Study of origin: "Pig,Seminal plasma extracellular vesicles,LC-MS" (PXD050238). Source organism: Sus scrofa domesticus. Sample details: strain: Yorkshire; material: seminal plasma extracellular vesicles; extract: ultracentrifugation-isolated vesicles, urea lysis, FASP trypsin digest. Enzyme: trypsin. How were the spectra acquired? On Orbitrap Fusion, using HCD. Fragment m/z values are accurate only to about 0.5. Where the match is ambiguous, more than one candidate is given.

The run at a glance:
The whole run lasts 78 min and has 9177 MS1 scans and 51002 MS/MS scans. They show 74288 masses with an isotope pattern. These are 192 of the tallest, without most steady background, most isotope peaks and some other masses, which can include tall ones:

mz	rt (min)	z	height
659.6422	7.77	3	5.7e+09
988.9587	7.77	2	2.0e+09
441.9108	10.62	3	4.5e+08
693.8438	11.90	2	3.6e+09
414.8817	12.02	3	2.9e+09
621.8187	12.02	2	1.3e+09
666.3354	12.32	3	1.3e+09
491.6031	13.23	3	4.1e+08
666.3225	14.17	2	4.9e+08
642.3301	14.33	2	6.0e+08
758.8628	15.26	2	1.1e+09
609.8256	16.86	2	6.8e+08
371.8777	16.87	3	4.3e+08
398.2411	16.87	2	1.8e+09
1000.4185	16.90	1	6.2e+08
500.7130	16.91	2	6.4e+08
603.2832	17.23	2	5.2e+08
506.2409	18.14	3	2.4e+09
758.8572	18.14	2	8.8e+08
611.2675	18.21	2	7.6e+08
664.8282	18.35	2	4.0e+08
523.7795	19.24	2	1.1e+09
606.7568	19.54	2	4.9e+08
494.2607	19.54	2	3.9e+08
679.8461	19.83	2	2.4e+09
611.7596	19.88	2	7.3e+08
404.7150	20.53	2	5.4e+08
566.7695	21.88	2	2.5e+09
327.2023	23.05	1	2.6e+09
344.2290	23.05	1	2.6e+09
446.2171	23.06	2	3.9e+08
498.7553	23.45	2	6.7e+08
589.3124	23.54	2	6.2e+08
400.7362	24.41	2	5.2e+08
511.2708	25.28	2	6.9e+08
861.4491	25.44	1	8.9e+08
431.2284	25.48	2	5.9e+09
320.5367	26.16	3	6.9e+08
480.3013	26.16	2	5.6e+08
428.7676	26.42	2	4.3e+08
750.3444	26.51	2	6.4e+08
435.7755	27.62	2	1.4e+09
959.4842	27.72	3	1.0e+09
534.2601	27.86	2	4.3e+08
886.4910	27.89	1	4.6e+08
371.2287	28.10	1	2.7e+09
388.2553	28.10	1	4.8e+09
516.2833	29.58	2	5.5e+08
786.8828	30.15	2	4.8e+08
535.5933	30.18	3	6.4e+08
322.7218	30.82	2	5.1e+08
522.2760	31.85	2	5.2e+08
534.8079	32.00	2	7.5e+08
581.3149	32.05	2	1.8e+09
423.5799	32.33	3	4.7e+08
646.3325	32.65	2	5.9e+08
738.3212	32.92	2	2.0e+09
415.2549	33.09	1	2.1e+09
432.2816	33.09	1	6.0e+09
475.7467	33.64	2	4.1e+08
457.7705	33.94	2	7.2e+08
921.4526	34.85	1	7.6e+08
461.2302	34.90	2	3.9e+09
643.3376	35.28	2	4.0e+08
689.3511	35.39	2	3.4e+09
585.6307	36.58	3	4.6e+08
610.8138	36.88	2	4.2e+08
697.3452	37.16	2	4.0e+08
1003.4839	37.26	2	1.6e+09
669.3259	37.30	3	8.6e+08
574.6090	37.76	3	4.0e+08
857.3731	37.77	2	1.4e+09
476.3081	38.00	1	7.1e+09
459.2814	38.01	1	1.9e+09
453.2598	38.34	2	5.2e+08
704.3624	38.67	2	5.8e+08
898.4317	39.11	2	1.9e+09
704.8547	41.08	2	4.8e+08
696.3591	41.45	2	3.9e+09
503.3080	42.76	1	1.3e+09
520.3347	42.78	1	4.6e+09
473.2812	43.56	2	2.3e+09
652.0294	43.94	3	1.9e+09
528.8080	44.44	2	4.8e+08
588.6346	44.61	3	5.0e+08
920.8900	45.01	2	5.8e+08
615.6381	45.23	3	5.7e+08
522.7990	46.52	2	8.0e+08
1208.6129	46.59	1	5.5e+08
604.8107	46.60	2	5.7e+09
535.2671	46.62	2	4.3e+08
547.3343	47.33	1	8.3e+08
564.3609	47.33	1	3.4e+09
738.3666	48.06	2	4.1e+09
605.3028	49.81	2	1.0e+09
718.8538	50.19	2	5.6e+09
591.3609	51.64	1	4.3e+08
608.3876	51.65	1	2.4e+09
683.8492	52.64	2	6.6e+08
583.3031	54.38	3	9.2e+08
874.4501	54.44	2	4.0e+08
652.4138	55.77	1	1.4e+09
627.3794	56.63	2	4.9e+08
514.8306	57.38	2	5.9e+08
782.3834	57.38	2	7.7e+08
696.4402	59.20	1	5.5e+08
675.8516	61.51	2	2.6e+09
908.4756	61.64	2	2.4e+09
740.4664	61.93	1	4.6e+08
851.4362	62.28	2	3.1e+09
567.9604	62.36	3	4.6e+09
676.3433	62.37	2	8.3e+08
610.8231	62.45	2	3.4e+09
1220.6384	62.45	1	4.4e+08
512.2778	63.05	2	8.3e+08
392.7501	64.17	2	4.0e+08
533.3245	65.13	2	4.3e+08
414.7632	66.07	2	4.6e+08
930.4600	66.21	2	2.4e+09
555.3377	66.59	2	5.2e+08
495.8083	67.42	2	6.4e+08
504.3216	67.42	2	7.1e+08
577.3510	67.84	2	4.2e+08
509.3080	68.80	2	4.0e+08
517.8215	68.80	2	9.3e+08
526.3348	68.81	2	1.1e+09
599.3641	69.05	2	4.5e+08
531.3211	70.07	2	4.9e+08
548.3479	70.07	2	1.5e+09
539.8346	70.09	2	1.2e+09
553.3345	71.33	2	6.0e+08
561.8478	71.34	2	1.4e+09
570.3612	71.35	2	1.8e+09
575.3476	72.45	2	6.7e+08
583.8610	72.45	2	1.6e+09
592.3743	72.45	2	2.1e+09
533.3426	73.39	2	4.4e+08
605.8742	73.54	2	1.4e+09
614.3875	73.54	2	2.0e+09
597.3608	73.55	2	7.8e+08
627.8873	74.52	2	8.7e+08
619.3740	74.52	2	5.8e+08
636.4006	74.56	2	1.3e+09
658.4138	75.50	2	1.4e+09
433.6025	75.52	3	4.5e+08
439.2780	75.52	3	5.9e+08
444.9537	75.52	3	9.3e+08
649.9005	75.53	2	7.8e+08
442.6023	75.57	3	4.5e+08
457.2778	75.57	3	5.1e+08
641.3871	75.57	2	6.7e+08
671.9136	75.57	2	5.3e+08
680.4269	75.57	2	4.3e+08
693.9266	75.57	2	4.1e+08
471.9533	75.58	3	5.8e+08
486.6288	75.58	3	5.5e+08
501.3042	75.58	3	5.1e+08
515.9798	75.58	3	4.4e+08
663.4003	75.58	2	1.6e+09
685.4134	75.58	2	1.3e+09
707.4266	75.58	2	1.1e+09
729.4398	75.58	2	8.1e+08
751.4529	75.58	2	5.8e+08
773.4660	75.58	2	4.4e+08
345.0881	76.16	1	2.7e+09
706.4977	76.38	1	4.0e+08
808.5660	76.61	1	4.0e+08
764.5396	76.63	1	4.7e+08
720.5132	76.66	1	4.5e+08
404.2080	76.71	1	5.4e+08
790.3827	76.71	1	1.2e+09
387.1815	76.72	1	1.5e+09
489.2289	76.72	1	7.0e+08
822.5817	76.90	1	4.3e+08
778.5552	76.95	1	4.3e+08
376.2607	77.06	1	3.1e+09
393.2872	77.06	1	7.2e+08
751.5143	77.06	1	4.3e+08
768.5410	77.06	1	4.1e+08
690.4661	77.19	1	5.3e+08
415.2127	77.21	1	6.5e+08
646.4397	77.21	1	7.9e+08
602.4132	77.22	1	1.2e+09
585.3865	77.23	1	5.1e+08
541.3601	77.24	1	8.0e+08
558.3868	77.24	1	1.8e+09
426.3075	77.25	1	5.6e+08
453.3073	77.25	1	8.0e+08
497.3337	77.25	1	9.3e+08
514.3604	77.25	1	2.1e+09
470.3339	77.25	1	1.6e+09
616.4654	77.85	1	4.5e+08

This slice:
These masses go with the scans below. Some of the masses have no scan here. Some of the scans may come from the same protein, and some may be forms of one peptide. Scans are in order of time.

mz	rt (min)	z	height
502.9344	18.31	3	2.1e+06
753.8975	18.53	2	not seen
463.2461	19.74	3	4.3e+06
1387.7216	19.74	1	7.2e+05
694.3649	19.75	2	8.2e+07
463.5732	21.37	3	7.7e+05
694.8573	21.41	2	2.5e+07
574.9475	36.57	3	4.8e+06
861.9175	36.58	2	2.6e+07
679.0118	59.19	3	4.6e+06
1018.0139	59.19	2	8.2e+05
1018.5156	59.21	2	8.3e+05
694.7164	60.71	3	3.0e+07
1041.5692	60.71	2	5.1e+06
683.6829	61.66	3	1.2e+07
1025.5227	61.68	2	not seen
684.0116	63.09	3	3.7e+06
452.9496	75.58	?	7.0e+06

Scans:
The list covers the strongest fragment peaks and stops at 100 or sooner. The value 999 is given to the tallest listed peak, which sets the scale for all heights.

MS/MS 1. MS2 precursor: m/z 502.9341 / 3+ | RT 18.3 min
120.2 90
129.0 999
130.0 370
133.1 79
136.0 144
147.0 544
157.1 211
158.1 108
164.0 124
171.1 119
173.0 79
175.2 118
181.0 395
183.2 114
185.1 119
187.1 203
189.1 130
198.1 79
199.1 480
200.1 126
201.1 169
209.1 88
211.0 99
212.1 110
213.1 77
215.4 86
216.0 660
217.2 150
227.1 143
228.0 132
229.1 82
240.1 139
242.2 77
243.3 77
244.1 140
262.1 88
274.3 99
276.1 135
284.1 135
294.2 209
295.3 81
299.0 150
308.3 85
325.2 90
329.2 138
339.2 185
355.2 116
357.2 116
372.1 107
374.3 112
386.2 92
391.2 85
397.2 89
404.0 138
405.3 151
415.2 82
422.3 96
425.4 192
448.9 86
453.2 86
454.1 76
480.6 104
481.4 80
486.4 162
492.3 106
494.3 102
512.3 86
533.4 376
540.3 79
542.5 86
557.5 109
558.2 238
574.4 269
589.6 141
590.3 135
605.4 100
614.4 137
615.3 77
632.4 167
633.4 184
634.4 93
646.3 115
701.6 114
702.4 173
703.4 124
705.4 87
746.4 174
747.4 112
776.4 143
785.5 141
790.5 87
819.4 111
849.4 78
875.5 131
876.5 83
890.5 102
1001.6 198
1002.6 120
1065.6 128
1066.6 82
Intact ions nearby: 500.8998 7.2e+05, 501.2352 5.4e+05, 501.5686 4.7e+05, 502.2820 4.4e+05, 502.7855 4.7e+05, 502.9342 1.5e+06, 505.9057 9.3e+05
Proposed peptide: SQLLSEM[+15.9949]KAENIK 99%
Peaks accounted for:
y1-H2O: 129.0
y1: 147.0
b2-H2O: 198.1
b2-NH3: 199.1
b2: 216.0
y2-H2O: 242.2
b3: 329.2
y3: 374.3
b5-NH3: 512.3
y9++: 533.4
y5: 574.4
y11++: 646.3
y6: 702.4
y7: 849.4
y9: 1065.6
y9 isotope: 1066.6

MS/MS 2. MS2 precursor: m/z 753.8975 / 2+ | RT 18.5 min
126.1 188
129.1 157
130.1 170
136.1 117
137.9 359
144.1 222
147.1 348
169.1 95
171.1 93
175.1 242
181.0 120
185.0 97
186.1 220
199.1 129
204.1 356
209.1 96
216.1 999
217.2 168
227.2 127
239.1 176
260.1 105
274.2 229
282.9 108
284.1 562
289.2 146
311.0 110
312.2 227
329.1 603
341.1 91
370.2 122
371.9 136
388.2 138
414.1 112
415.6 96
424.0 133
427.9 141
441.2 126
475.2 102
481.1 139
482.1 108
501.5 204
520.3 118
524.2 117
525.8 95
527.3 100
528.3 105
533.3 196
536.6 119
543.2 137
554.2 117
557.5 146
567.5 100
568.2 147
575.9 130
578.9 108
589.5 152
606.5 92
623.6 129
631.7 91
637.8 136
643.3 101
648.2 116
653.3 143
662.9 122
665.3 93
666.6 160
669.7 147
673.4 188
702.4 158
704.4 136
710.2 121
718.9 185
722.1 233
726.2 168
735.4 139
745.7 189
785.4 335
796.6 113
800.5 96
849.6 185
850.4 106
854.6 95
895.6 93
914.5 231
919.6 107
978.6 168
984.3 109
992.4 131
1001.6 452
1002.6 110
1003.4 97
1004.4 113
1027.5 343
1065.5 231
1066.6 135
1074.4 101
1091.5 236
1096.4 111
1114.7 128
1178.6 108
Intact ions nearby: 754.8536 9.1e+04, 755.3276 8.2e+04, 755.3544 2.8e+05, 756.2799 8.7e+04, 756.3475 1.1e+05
Same neutral mass as scan 1, at another charge and at about the same time. Recurring here: that scan's b2, b3, y1, y6 and y9.
Proposed peptide: SQLLSEM[+15.9949]KAENIK 99%
Peaks accounted for:
y1-H2O: 129.1
y1: 147.1
b2-NH3: 199.1
b2: 216.1
y2: 260.1
b3-NH3: 312.2
b3: 329.1
y6: 702.4
y8: 978.6
y9: 1065.5
y9 isotope: 1066.6
y10: 1178.6

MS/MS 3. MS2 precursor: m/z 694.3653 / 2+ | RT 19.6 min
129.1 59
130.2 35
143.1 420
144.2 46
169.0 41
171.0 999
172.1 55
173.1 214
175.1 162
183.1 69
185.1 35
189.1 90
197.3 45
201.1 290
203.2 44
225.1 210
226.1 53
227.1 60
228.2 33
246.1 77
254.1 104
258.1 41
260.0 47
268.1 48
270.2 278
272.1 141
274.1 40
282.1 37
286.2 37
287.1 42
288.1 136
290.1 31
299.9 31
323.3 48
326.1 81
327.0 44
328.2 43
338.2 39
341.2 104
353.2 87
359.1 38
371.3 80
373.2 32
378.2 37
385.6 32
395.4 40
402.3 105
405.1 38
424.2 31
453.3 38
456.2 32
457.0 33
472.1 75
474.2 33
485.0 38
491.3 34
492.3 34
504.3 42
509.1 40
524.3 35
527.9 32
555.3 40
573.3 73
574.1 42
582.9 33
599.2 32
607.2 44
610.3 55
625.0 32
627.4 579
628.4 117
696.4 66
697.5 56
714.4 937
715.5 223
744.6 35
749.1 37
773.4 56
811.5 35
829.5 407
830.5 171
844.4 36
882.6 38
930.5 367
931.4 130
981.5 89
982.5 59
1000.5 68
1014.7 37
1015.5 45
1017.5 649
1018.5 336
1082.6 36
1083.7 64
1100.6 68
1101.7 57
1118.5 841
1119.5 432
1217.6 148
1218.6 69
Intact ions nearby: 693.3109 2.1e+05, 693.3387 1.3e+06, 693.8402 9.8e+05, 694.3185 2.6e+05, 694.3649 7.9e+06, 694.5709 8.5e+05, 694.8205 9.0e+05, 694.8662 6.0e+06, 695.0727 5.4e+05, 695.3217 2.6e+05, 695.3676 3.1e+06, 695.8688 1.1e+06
Proposed peptide: VAVTSTDSPQNLR 99%
Peaks accounted for:
a2: 143.1
b2: 171.0
y1: 175.1
b3: 270.2
y2: 288.1
b4-H2O: 353.2
b4: 371.3
y3: 402.3
y5-NH3: 610.3
y5: 627.4
y5 isotope: 628.4
y6-H2O: 696.4
y6: 714.4
y6 isotope: 715.5
y7-H2O: 811.5
y7: 829.5
y7 isotope: 830.5
y8: 930.5
y8 isotope: 931.4
y9-NH3: 1000.5
y9: 1017.5
y9 isotope: 1018.5
y10: 1118.5
y10 isotope: 1119.5
y11: 1217.6
y11 isotope: 1218.6

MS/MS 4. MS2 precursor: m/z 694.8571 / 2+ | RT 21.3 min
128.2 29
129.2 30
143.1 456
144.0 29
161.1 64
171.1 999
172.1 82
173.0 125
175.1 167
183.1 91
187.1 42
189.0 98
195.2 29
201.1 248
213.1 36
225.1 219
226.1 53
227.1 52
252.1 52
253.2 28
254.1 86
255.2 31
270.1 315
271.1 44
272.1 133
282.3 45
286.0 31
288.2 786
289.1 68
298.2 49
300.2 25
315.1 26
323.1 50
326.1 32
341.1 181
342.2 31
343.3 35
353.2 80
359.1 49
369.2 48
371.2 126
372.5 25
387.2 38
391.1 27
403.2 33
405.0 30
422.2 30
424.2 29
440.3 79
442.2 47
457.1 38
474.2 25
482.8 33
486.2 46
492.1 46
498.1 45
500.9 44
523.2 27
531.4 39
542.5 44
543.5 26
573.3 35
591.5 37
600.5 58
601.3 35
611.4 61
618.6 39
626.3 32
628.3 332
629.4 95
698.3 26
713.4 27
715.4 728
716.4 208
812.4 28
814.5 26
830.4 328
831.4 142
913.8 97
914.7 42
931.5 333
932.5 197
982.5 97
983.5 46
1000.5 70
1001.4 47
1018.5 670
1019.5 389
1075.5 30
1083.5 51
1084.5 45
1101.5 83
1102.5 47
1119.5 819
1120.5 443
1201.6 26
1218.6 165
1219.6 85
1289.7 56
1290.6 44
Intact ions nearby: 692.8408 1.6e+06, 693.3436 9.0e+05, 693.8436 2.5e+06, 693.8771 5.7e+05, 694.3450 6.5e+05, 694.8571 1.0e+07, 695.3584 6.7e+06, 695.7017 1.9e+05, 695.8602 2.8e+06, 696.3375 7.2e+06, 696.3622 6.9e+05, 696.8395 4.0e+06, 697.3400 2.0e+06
Against scan 3, this peptide measures about 0.98 Da heavier. The peaks in common include scan 3's b2, b3, b4, y1 and y2.
Proposed peptide: VAVTSTDSPQN[+0.9840]LR 98%
Peaks accounted for:
a2: 143.1
b2: 171.1
y1: 175.1
b3-H2O: 252.1
b3: 270.1
y2: 288.2
a4: 343.3
b4-H2O: 353.2
b4: 371.2
y3: 403.2
b5-H2O: 440.3
y4: 531.4
y5: 628.3
y5 isotope: 629.4
y6-NH3: 698.3
y6: 715.4
y6 isotope: 716.4
y7-H2O: 812.4
y7: 830.4
y7 isotope: 831.4
y8: 931.5
y8 isotope: 932.5
y9-H2O: 1000.5
y9: 1018.5
y9 isotope: 1019.5
b11-H2O: 1083.5
b11: 1101.5
y10: 1119.5
y10 isotope: 1120.5
y11-NH3: 1201.6
y11: 1218.6
y11 isotope: 1219.6
y12: 1289.7
y12 isotope: 1290.6

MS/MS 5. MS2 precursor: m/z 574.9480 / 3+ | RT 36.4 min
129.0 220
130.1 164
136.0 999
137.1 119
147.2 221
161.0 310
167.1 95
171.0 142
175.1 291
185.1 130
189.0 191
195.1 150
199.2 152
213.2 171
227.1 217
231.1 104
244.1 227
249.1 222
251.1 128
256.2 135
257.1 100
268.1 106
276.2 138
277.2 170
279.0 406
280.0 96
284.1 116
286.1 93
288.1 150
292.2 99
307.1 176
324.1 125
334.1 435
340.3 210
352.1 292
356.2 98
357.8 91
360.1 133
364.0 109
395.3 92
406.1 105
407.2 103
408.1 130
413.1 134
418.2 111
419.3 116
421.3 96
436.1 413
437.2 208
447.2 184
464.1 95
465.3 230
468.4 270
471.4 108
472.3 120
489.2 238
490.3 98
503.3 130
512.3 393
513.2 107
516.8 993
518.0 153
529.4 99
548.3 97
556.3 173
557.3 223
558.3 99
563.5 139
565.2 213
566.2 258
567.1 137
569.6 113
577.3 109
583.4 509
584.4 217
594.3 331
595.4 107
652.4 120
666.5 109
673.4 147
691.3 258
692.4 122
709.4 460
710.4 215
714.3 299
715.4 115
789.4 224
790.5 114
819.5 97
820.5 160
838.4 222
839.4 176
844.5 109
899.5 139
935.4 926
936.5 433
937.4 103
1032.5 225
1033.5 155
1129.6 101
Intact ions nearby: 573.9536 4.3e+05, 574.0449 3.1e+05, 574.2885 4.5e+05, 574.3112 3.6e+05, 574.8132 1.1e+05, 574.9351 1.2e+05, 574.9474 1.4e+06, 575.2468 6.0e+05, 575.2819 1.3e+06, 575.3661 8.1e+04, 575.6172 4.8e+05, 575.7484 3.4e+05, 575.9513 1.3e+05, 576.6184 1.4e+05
Proposed peptide: TSYLEPPPEGYENVK 99%
Peaks accounted for:
imm(Y): 136.0
y1: 147.2
a2: 161.0
b2-H2O: 171.0
b2: 189.0
b3-H2O: 334.1
b3: 352.1
y3: 360.1
b4-H2O: 447.2
b4: 465.3
y8++: 468.4
y4: 489.2
y4 isotope: 490.3
y9++: 516.8
y10++: 565.2
b5: 594.3
b5 isotope: 595.4
y5: 652.4
b6-H2O or b12-H2O++: 673.4
b6: 691.3
b6 isotope: 692.4
y6: 709.4
y6 isotope: 710.4
y7: 838.4
y8: 935.4
y8 isotope: 936.5
y9: 1032.5
y9 isotope: 1033.5
y10: 1129.6

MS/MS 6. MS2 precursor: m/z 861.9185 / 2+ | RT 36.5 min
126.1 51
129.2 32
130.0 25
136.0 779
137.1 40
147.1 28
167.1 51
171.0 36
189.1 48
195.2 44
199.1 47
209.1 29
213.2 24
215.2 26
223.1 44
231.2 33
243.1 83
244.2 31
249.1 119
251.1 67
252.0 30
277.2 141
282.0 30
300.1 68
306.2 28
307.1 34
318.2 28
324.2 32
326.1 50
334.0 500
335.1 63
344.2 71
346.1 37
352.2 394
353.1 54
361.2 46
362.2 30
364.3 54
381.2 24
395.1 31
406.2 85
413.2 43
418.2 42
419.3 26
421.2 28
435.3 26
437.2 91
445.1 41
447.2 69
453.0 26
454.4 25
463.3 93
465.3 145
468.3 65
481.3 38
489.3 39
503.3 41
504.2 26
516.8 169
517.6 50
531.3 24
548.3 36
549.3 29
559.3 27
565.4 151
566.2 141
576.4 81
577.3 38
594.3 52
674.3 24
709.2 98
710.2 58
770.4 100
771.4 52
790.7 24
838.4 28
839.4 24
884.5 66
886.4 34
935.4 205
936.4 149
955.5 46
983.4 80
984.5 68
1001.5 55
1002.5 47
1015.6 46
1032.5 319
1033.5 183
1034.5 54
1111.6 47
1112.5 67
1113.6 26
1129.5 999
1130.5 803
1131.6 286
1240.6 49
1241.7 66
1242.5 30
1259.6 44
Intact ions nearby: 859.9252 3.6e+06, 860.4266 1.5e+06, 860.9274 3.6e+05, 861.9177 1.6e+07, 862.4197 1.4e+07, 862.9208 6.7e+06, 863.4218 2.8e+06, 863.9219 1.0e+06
The same neutral mass as scan 5, in a different charge state and at about the same time. Recurring here: scan 5's y4, y6, y7, y8, y9, y9++, y10 and y10++.
Proposed peptide: TSYLEPPPEGYENVK 99%
Peaks accounted for:
imm(Y): 136.0
y1: 147.1
b2-H2O: 171.0
b2: 189.1
a3: 324.2
b3-H2O: 334.0
b3: 352.2
b3 isotope: 353.1
a4: 437.2
b4-H2O: 447.2
b4: 465.3
y4: 489.3
y9++: 516.8
y10++: 565.4
b5-H2O: 576.4
b5: 594.3
y6: 709.2
y6 isotope: 710.2
b7-H2O: 770.4
b7-H2O isotope: 771.4
y7: 838.4
y8: 935.4
y8 isotope: 936.4
y9: 1032.5
y9 isotope: 1033.5
y10-H2O: 1111.6
y10-NH3: 1112.5
y10-NH3 isotope: 1113.6
y10: 1129.5
y10 isotope: 1130.5
y11-H2O: 1240.6

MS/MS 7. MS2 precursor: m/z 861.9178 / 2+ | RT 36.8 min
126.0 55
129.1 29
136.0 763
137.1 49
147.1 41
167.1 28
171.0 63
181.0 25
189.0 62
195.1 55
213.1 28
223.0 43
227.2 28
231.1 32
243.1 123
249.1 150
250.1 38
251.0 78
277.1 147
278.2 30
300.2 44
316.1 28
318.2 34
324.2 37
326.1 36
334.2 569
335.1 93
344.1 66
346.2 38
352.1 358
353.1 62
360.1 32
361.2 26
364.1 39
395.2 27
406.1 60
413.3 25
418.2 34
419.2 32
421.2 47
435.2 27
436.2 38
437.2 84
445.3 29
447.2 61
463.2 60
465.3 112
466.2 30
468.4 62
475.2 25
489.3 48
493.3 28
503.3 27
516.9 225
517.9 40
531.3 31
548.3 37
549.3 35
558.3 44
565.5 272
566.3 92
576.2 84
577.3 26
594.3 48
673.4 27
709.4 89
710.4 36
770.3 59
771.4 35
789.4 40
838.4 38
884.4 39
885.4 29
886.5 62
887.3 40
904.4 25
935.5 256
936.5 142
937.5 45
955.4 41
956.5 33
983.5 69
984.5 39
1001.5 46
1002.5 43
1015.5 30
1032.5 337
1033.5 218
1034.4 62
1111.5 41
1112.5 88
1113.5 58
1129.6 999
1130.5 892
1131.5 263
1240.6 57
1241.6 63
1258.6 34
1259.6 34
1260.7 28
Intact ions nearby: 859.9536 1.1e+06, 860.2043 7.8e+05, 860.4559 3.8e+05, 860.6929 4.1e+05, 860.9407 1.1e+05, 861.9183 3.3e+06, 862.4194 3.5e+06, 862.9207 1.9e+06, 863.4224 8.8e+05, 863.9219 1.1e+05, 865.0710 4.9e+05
Same neutral mass as scan 5, at another charge and at about the same time. The peaks in common include scan 5's y4, y6, y7, y8, y9, y9++, y10 and y10++.
Proposed peptide: TSYLEPPPEGYENVK 99%
Peaks accounted for:
y1-H2O: 129.1
imm(Y): 136.0
y1: 147.1
b2-H2O: 171.0
b2: 189.0
a3: 324.2
b3-H2O: 334.2
b3: 352.1
b3 isotope: 353.1
a4: 437.2
b4-H2O: 447.2
b4: 465.3
b4 isotope: 466.2
y4: 489.3
y9++: 516.9
y10++: 565.5
b5-H2O: 576.2
b5-H2O isotope: 577.3
b5: 594.3
b6-H2O: 673.4
y6: 709.4
y6 isotope: 710.4
b7-H2O: 770.3
b7-H2O isotope: 771.4
y7: 838.4
y8: 935.5
y8 isotope: 936.5
y9-NH3: 1015.5
y9: 1032.5
y9 isotope: 1033.5
y10-NH3: 1112.5
y10-NH3 isotope: 1113.5
y10: 1129.6
y10 isotope: 1130.5
y11-H2O: 1240.6
y11-NH3: 1241.6
y11: 1258.6

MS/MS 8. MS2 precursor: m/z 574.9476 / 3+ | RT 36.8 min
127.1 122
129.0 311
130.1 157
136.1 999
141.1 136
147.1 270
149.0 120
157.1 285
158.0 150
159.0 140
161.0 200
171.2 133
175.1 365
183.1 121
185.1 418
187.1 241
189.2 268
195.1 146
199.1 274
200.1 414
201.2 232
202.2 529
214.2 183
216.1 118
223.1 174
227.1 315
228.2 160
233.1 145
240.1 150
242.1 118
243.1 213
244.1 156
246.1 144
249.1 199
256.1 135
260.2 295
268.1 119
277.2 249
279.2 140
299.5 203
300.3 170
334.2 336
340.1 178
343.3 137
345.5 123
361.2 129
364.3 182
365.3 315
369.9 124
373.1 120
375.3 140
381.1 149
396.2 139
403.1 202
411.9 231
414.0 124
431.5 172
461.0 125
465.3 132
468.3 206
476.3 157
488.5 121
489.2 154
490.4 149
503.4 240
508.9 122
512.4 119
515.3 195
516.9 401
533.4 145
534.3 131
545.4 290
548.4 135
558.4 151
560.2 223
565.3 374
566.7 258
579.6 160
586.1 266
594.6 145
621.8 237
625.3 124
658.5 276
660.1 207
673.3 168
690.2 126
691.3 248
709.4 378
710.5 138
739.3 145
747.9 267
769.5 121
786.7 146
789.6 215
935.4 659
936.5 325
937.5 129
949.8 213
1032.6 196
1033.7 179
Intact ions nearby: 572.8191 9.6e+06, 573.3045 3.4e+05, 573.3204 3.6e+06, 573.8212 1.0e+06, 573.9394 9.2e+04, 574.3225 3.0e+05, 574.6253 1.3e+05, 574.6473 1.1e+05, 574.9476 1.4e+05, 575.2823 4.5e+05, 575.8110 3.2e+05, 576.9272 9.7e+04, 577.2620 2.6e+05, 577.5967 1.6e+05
The same neutral mass as scan 7, at another charge and at about the same time. The peaks in common include scan 7's b4, y1, y4, y6, y8, y9, y9++ and y10++.
Proposed peptide: TSYLEPPPEGYENVK 99%
Peaks accounted for:
y1-H2O: 129.0
imm(Y): 136.1
y1: 147.1
b2: 189.2
y2: 246.1
b3-H2O: 334.2
b4: 465.3
y8++: 468.3
y4: 489.2
y9++: 516.9
y10++: 565.3
b6 or y6-H2O: 691.3
y6: 709.4
y6 isotope: 710.5
b13++: 739.3
y8: 935.4
y8 isotope: 936.5
y9: 1032.6

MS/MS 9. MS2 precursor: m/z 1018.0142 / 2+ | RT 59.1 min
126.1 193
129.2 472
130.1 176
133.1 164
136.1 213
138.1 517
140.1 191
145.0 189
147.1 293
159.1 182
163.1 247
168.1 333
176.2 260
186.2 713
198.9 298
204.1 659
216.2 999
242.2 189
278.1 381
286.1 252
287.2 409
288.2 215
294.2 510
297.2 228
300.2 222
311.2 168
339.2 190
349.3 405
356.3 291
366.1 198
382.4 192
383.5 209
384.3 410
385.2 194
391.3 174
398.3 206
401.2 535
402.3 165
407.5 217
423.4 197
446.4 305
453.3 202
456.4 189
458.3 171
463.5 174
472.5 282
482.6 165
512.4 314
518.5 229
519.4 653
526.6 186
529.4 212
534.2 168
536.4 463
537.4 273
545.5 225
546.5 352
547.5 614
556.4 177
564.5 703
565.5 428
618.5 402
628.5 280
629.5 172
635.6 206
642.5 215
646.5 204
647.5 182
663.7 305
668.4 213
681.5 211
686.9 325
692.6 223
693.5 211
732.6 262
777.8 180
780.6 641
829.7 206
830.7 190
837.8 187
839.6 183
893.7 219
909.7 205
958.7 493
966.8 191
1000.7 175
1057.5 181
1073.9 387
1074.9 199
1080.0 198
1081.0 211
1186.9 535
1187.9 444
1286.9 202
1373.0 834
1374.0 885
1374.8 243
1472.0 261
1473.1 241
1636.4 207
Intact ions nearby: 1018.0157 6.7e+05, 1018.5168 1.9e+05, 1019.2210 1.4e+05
Proposed peptide: TNANYVSVLDEHGVEIFK 99%
Peaks accounted for:
y1-H2O: 129.2
imm(Y): 136.1
y1: 147.1
b2: 216.2
b3: 287.2
y2: 294.2
b4-H2O: 383.5
b4-NH3: 384.3
b4: 401.2
b4 isotope: 402.3
y3: 407.5
y4-H2O: 518.5
y4: 536.4
b5-H2O: 546.5
b5-NH3: 547.5
b5: 564.5
y5: 635.6
b6-NH3: 646.5
b6: 663.7
y12++: 686.9
y6: 692.6
b7-H2O: 732.6
y7: 829.7
y8: 958.7
y9: 1073.9
y9 isotope: 1074.9
y10: 1186.9
y10 isotope: 1187.9
y12: 1373.0
y12 isotope: 1374.0
y13: 1472.0
y13 isotope: 1473.1

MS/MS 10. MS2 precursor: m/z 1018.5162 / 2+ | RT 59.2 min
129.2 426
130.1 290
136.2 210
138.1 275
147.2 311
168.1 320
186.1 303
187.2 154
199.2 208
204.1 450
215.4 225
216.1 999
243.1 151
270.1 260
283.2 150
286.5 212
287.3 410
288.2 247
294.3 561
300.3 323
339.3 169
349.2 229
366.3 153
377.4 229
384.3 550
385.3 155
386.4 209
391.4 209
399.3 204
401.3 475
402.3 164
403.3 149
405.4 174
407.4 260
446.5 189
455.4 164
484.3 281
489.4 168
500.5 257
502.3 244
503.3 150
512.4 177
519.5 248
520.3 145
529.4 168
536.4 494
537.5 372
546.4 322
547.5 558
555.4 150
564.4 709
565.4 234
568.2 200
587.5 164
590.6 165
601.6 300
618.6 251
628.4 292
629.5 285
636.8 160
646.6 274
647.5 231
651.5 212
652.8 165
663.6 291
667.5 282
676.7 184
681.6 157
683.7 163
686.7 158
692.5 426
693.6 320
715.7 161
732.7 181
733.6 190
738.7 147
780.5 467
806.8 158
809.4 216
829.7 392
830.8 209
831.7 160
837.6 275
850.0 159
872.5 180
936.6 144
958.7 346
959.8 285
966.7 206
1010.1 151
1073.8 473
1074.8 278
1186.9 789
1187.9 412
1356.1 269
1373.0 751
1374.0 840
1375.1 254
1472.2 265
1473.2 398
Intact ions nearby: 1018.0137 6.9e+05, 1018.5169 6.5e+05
Proposed peptide: TNANYVSVLDEHGVEIFK at M+1 99%
Peaks accounted for:
y1-H2O: 129.2
imm(Y): 136.2
y1: 147.2
b2-NH3: 199.2
b2: 216.1
b3-NH3: 270.1
b3: 287.3
y2: 294.3
b4-NH3: 384.3
b4-NH3 isotope: 385.3
b4: 401.3
b4 isotope: 402.3
y3: 407.4
y4-NH3: 519.5
y4: 536.4
b5-H2O: 546.4
b5-NH3: 547.5
b5: 564.4
b5 isotope: 565.4
y5-NH3: 618.6
y6: 692.5
b7-NH3: 733.6
y7: 829.7
y7 isotope: 830.8
y8: 958.7
y9: 1073.8
y9 isotope: 1074.8
y10: 1186.9
y10 isotope: 1187.9
y12: 1373.0

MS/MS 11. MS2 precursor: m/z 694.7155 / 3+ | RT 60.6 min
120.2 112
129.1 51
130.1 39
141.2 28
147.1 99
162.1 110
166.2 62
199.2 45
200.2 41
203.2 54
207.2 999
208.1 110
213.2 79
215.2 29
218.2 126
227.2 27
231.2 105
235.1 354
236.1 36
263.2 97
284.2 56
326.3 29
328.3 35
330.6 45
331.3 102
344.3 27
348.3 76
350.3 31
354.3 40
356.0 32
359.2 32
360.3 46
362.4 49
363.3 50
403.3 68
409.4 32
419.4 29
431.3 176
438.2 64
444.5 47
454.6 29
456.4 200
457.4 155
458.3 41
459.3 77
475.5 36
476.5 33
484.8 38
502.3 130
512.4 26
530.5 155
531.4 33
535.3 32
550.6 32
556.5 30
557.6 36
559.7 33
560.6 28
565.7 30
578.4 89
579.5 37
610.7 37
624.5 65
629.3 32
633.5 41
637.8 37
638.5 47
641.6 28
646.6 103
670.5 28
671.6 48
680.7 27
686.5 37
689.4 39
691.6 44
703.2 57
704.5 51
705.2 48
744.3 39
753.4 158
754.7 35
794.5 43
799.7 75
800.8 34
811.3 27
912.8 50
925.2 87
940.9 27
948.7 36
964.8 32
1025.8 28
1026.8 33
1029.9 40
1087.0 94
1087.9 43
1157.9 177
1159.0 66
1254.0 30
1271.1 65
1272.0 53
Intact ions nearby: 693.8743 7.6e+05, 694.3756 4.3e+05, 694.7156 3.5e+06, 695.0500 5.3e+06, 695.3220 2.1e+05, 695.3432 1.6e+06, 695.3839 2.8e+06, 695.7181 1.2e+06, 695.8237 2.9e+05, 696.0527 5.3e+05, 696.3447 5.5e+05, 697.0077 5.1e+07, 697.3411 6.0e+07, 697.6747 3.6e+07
Proposed peptide: SFTELPHLAGTEQNLLLAK 99%
Peaks accounted for:
imm(F): 120.2
y1: 147.1
a2: 207.2
y2: 218.2
b2: 235.1
y3: 331.3
y4: 444.5
y14+++: 502.3
y5: 557.6
b5: 578.4
y6: 671.6
b7-H2O: 794.5
y7: 799.7
y7 isotope: 800.8
y11: 1157.9
y11 isotope: 1159.0

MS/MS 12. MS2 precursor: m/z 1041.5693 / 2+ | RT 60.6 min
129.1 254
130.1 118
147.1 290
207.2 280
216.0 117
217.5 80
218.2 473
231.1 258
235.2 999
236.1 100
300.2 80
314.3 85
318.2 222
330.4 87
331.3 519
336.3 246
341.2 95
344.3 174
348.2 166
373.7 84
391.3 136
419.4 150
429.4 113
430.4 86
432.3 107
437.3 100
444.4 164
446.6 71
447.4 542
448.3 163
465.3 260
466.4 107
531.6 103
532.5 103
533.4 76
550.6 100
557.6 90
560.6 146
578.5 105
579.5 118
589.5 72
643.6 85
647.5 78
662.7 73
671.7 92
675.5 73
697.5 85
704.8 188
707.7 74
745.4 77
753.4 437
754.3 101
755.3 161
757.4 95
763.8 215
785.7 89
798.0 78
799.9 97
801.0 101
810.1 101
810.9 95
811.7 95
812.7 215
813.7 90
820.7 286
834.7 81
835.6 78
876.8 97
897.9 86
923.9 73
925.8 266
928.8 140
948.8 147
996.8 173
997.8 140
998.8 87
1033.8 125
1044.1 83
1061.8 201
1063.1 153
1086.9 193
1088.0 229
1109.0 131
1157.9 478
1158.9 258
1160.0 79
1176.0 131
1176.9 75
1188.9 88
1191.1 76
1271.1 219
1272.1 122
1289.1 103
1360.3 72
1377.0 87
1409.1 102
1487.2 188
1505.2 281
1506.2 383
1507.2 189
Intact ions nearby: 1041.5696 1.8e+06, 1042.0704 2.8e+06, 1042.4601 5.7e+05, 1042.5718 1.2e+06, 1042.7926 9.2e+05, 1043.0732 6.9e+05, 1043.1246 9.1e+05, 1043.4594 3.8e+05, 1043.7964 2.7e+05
Same neutral mass as scan 11, in a different charge state and at about the same time. Shared peaks include that scan's y1, y2, y3, y4, y5, y6, y7 and y11.
Proposed peptide: SFTELPHLAGTEQNLLLAK 99%
Peaks accounted for:
y1: 147.1
a2: 207.2
y2: 218.2
b2: 235.2
b3-H2O: 318.2
y3: 331.3
b3: 336.3
a4: 437.3
y4: 444.4
b4-H2O: 447.4
b4-H2O isotope: 448.3
b4: 465.3
b4 isotope: 466.4
a5: 550.6
y5: 557.6
b5-H2O: 560.6
b5: 578.5
y11++: 579.5
a6: 647.5
y6: 671.7
b6: 675.5
y13++: 704.8
y14++: 753.4
y7: 799.9
b7: 812.7
b7 isotope: 813.7
b8: 925.8
y8: 928.8
b9: 996.8
b9 isotope: 997.8
y10: 1086.9
y11: 1157.9
y11 isotope: 1158.9
y12: 1271.1
y12 isotope: 1272.1
y14: 1505.2

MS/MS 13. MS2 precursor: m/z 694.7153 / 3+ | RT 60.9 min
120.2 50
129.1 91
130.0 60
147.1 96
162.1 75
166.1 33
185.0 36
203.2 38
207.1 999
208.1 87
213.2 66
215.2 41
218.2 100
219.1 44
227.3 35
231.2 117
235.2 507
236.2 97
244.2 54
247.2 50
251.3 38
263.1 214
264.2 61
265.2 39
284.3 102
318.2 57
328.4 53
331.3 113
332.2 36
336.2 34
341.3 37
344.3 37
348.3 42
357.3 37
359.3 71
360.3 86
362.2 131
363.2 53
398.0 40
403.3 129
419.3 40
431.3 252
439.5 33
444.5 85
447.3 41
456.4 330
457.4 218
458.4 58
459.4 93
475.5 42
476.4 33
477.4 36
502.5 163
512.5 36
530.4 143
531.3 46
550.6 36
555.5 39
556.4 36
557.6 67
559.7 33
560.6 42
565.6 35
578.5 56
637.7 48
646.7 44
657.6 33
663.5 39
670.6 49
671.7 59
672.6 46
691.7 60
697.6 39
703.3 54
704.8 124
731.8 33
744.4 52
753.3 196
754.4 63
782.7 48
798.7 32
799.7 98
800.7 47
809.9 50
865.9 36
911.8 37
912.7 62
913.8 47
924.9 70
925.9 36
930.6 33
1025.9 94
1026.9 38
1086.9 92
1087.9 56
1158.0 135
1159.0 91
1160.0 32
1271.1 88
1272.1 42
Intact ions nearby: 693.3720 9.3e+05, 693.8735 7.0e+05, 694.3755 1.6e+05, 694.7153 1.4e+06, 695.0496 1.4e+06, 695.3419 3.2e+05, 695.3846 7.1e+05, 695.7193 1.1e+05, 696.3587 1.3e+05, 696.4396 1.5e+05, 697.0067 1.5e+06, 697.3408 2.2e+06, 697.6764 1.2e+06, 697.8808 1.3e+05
The same neutral mass as scan 12, at another charge and at about the same time. Shared peaks include that scan's y3, y4, y5, y7, y10, y11, y13++ and y14++.
Proposed peptide: SFTELPHLAGTEQNLLLAK 99%
Peaks accounted for:
imm(F): 120.2
y1-H2O: 129.1
y1: 147.1
a2: 207.1
y2: 218.2
b2: 235.2
b3-H2O: 318.2
y3: 331.3
b3: 336.2
y4: 444.5
y14+++: 502.5
y5: 557.6
y13++: 704.8
y14++: 753.3
y7: 799.7
y7 isotope: 800.7
y10: 1086.9
y10 isotope: 1087.9
y11: 1158.0
y11 isotope: 1159.0

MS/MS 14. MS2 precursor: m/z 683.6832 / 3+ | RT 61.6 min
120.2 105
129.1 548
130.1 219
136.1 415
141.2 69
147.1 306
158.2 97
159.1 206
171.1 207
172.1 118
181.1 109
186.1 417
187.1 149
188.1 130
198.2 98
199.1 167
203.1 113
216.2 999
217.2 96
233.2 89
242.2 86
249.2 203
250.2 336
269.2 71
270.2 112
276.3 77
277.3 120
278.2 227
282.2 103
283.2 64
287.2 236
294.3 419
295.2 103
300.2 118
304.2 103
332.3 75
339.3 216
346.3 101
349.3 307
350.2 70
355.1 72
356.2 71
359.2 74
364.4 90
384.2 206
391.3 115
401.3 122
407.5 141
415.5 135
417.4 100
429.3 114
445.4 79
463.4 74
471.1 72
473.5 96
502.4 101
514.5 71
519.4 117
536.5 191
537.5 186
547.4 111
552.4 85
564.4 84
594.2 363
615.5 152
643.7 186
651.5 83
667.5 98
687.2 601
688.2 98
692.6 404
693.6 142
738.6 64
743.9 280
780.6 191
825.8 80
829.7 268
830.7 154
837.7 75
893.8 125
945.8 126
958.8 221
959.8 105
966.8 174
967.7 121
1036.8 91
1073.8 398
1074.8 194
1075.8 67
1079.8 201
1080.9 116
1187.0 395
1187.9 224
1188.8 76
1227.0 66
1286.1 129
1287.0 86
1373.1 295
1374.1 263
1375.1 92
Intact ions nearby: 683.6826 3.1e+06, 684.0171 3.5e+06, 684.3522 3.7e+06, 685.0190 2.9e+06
Proposed peptide: TNANYISVLDEHGVEIFK 99%
Peaks accounted for:
imm(F): 120.2
imm(Y): 136.1
y1: 147.1
b2: 216.2
y2-H2O: 276.3
b3: 287.2
y2: 294.3
b4: 401.3
y3: 407.5
y7++: 415.5
y4: 536.5
b5-NH3: 547.4
b5: 564.4
y10++: 594.2
y11++: 643.7
y12++: 687.2
y6: 692.6
y6 isotope: 693.6
y13++: 743.9
y7: 829.7
y7 isotope: 830.7
y8: 958.8
y8 isotope: 959.8
y9: 1073.8
y9 isotope: 1074.8
y10: 1187.0
y10 isotope: 1187.9
y11: 1286.1
y11 isotope: 1287.0

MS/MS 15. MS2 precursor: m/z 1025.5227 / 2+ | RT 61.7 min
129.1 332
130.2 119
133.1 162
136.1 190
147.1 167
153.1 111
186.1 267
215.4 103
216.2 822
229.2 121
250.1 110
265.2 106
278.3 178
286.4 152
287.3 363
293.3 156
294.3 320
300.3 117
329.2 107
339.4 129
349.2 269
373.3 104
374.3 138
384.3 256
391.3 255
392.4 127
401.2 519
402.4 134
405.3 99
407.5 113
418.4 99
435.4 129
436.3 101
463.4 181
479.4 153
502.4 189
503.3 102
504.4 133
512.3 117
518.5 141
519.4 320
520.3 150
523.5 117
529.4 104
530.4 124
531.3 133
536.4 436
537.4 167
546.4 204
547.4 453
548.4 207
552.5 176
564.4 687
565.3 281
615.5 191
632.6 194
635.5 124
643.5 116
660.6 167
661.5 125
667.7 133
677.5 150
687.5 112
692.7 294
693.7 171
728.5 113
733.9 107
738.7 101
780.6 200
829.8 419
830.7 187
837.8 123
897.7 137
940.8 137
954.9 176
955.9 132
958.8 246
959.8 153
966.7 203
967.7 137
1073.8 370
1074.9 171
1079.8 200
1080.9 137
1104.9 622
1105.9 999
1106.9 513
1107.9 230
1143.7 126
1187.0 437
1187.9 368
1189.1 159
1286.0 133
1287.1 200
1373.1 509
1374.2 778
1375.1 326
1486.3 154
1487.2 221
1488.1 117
Proposed peptide: TNANYISVLDEHGVEIFK at M+1 99%
Peaks accounted for:
y1-H2O: 129.1
imm(Y): 136.1
y1: 147.1
b2: 216.2
b3: 287.3
y2: 294.3
a4: 373.3
b4-NH3: 384.3
b4: 401.2
b4 isotope: 402.4
y3: 407.5
y4-H2O: 518.5
y4: 536.4
y4 isotope: 537.4
b5-H2O: 546.4
b5-NH3: 547.4
b5-NH3 isotope: 548.4
b5: 564.4
b5 isotope: 565.3
y5: 635.5
y11++: 643.5
b6: 677.5
y6: 692.7
y6 isotope: 693.7
y7: 829.8
y7 isotope: 830.7
y8 or b9-H2O: 958.8
y9: 1073.8
y9 isotope: 1074.9
y10: 1187.0
y10 isotope: 1187.9
y11: 1286.0
y12: 1373.1

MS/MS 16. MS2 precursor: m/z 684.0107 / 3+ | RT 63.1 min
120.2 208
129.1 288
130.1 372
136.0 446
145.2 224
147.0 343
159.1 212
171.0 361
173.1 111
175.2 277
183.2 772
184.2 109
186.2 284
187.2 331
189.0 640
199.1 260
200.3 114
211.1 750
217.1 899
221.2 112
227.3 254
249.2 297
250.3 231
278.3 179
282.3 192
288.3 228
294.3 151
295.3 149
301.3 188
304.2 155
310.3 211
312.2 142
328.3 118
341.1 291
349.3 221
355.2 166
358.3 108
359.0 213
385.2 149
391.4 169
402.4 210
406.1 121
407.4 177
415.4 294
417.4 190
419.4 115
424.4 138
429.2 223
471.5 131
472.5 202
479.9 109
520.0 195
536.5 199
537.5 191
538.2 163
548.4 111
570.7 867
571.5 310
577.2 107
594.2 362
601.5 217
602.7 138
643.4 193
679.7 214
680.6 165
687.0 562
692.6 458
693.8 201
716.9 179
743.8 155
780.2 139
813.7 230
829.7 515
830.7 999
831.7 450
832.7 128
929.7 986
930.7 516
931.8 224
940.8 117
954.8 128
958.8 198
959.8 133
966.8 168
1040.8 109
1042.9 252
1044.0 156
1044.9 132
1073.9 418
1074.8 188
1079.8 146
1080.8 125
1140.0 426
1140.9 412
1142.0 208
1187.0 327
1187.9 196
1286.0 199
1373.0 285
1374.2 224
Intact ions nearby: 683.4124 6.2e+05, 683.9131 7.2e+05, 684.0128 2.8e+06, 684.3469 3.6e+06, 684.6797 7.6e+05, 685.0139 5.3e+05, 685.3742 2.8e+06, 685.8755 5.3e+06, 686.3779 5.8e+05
Against scan 14, the neutral mass is about 0.98 Da heavier. The peaks in common include that scan's y7, y8, y9, y10, y10++, y11, y12++ and y13++.
Proposed peptide: TN[+0.9840]ANYISVLDEHGVEIFK 90%
Peaks accounted for:
imm(F): 120.2
imm(Y): 136.0
y1: 147.0
b2: 217.1
b3: 288.3
y2: 294.3
y9+++: 359.0
b4: 402.4
y3: 407.4
y4: 536.5
b5-NH3: 548.4
y10++: 594.2
y12++: 687.0
y6: 692.6
y6 isotope: 693.8
y13++: 743.8
y7: 829.7
y8-H2O: 940.8
y8: 958.8
y8 isotope: 959.8
y9: 1073.9
y9 isotope: 1074.8
y10: 1187.0
y10 isotope: 1187.9
y11: 1286.0
y12: 1373.0
y12 isotope: 1374.2

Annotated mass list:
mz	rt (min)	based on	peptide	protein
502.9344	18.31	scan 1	SQLLSEM[+15.9949]KAENIK	NAALAD2
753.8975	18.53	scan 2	SQLLSEM[+15.9949]KAENIK	NAALAD2
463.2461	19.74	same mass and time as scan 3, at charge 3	VAVTSTDSPQNLR	NAALAD2
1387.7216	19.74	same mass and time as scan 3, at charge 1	VAVTSTDSPQNLR	NAALAD2
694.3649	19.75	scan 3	VAVTSTDSPQNLR	NAALAD2
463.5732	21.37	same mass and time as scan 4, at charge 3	VAVTSTDSPQN[+0.9840]LR	NAALAD2
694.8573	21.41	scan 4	VAVTSTDSPQN[+0.9840]LR	NAALAD2
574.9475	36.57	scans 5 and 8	TSYLEPPPEGYENVK	NAALAD2
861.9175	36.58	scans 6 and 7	TSYLEPPPEGYENVK	NAALAD2
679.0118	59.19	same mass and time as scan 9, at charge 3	TNANYVSVLDEHGVEIFK	a variant or close relative of NAALAD2
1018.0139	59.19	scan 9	TNANYVSVLDEHGVEIFK	a variant or close relative of NAALAD2
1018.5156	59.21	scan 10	TNANYVSVLDEHGVEIFK at M+1	a variant or close relative of NAALAD2
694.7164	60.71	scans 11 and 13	SFTELPHLAGTEQNLLLAK	NAALAD2
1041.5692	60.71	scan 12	SFTELPHLAGTEQNLLLAK	NAALAD2
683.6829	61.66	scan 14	TNANYISVLDEHGVEIFK	NAALAD2
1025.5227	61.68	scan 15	TNANYISVLDEHGVEIFK at M+1	NAALAD2
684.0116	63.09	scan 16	TN[+0.9840]ANYISVLDEHGVEIFK	NAALAD2
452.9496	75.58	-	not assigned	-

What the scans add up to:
- Scans 1, 2, 3, 4, 5, 6, 7, 8, 9, 10, 11, 12, 13, 14, 15 and 16: 6 peptides of N-acetylated-alpha-linked acidic dipeptidase 2 (NAALAD2, A0A8D1G8N6) or of its close relatives.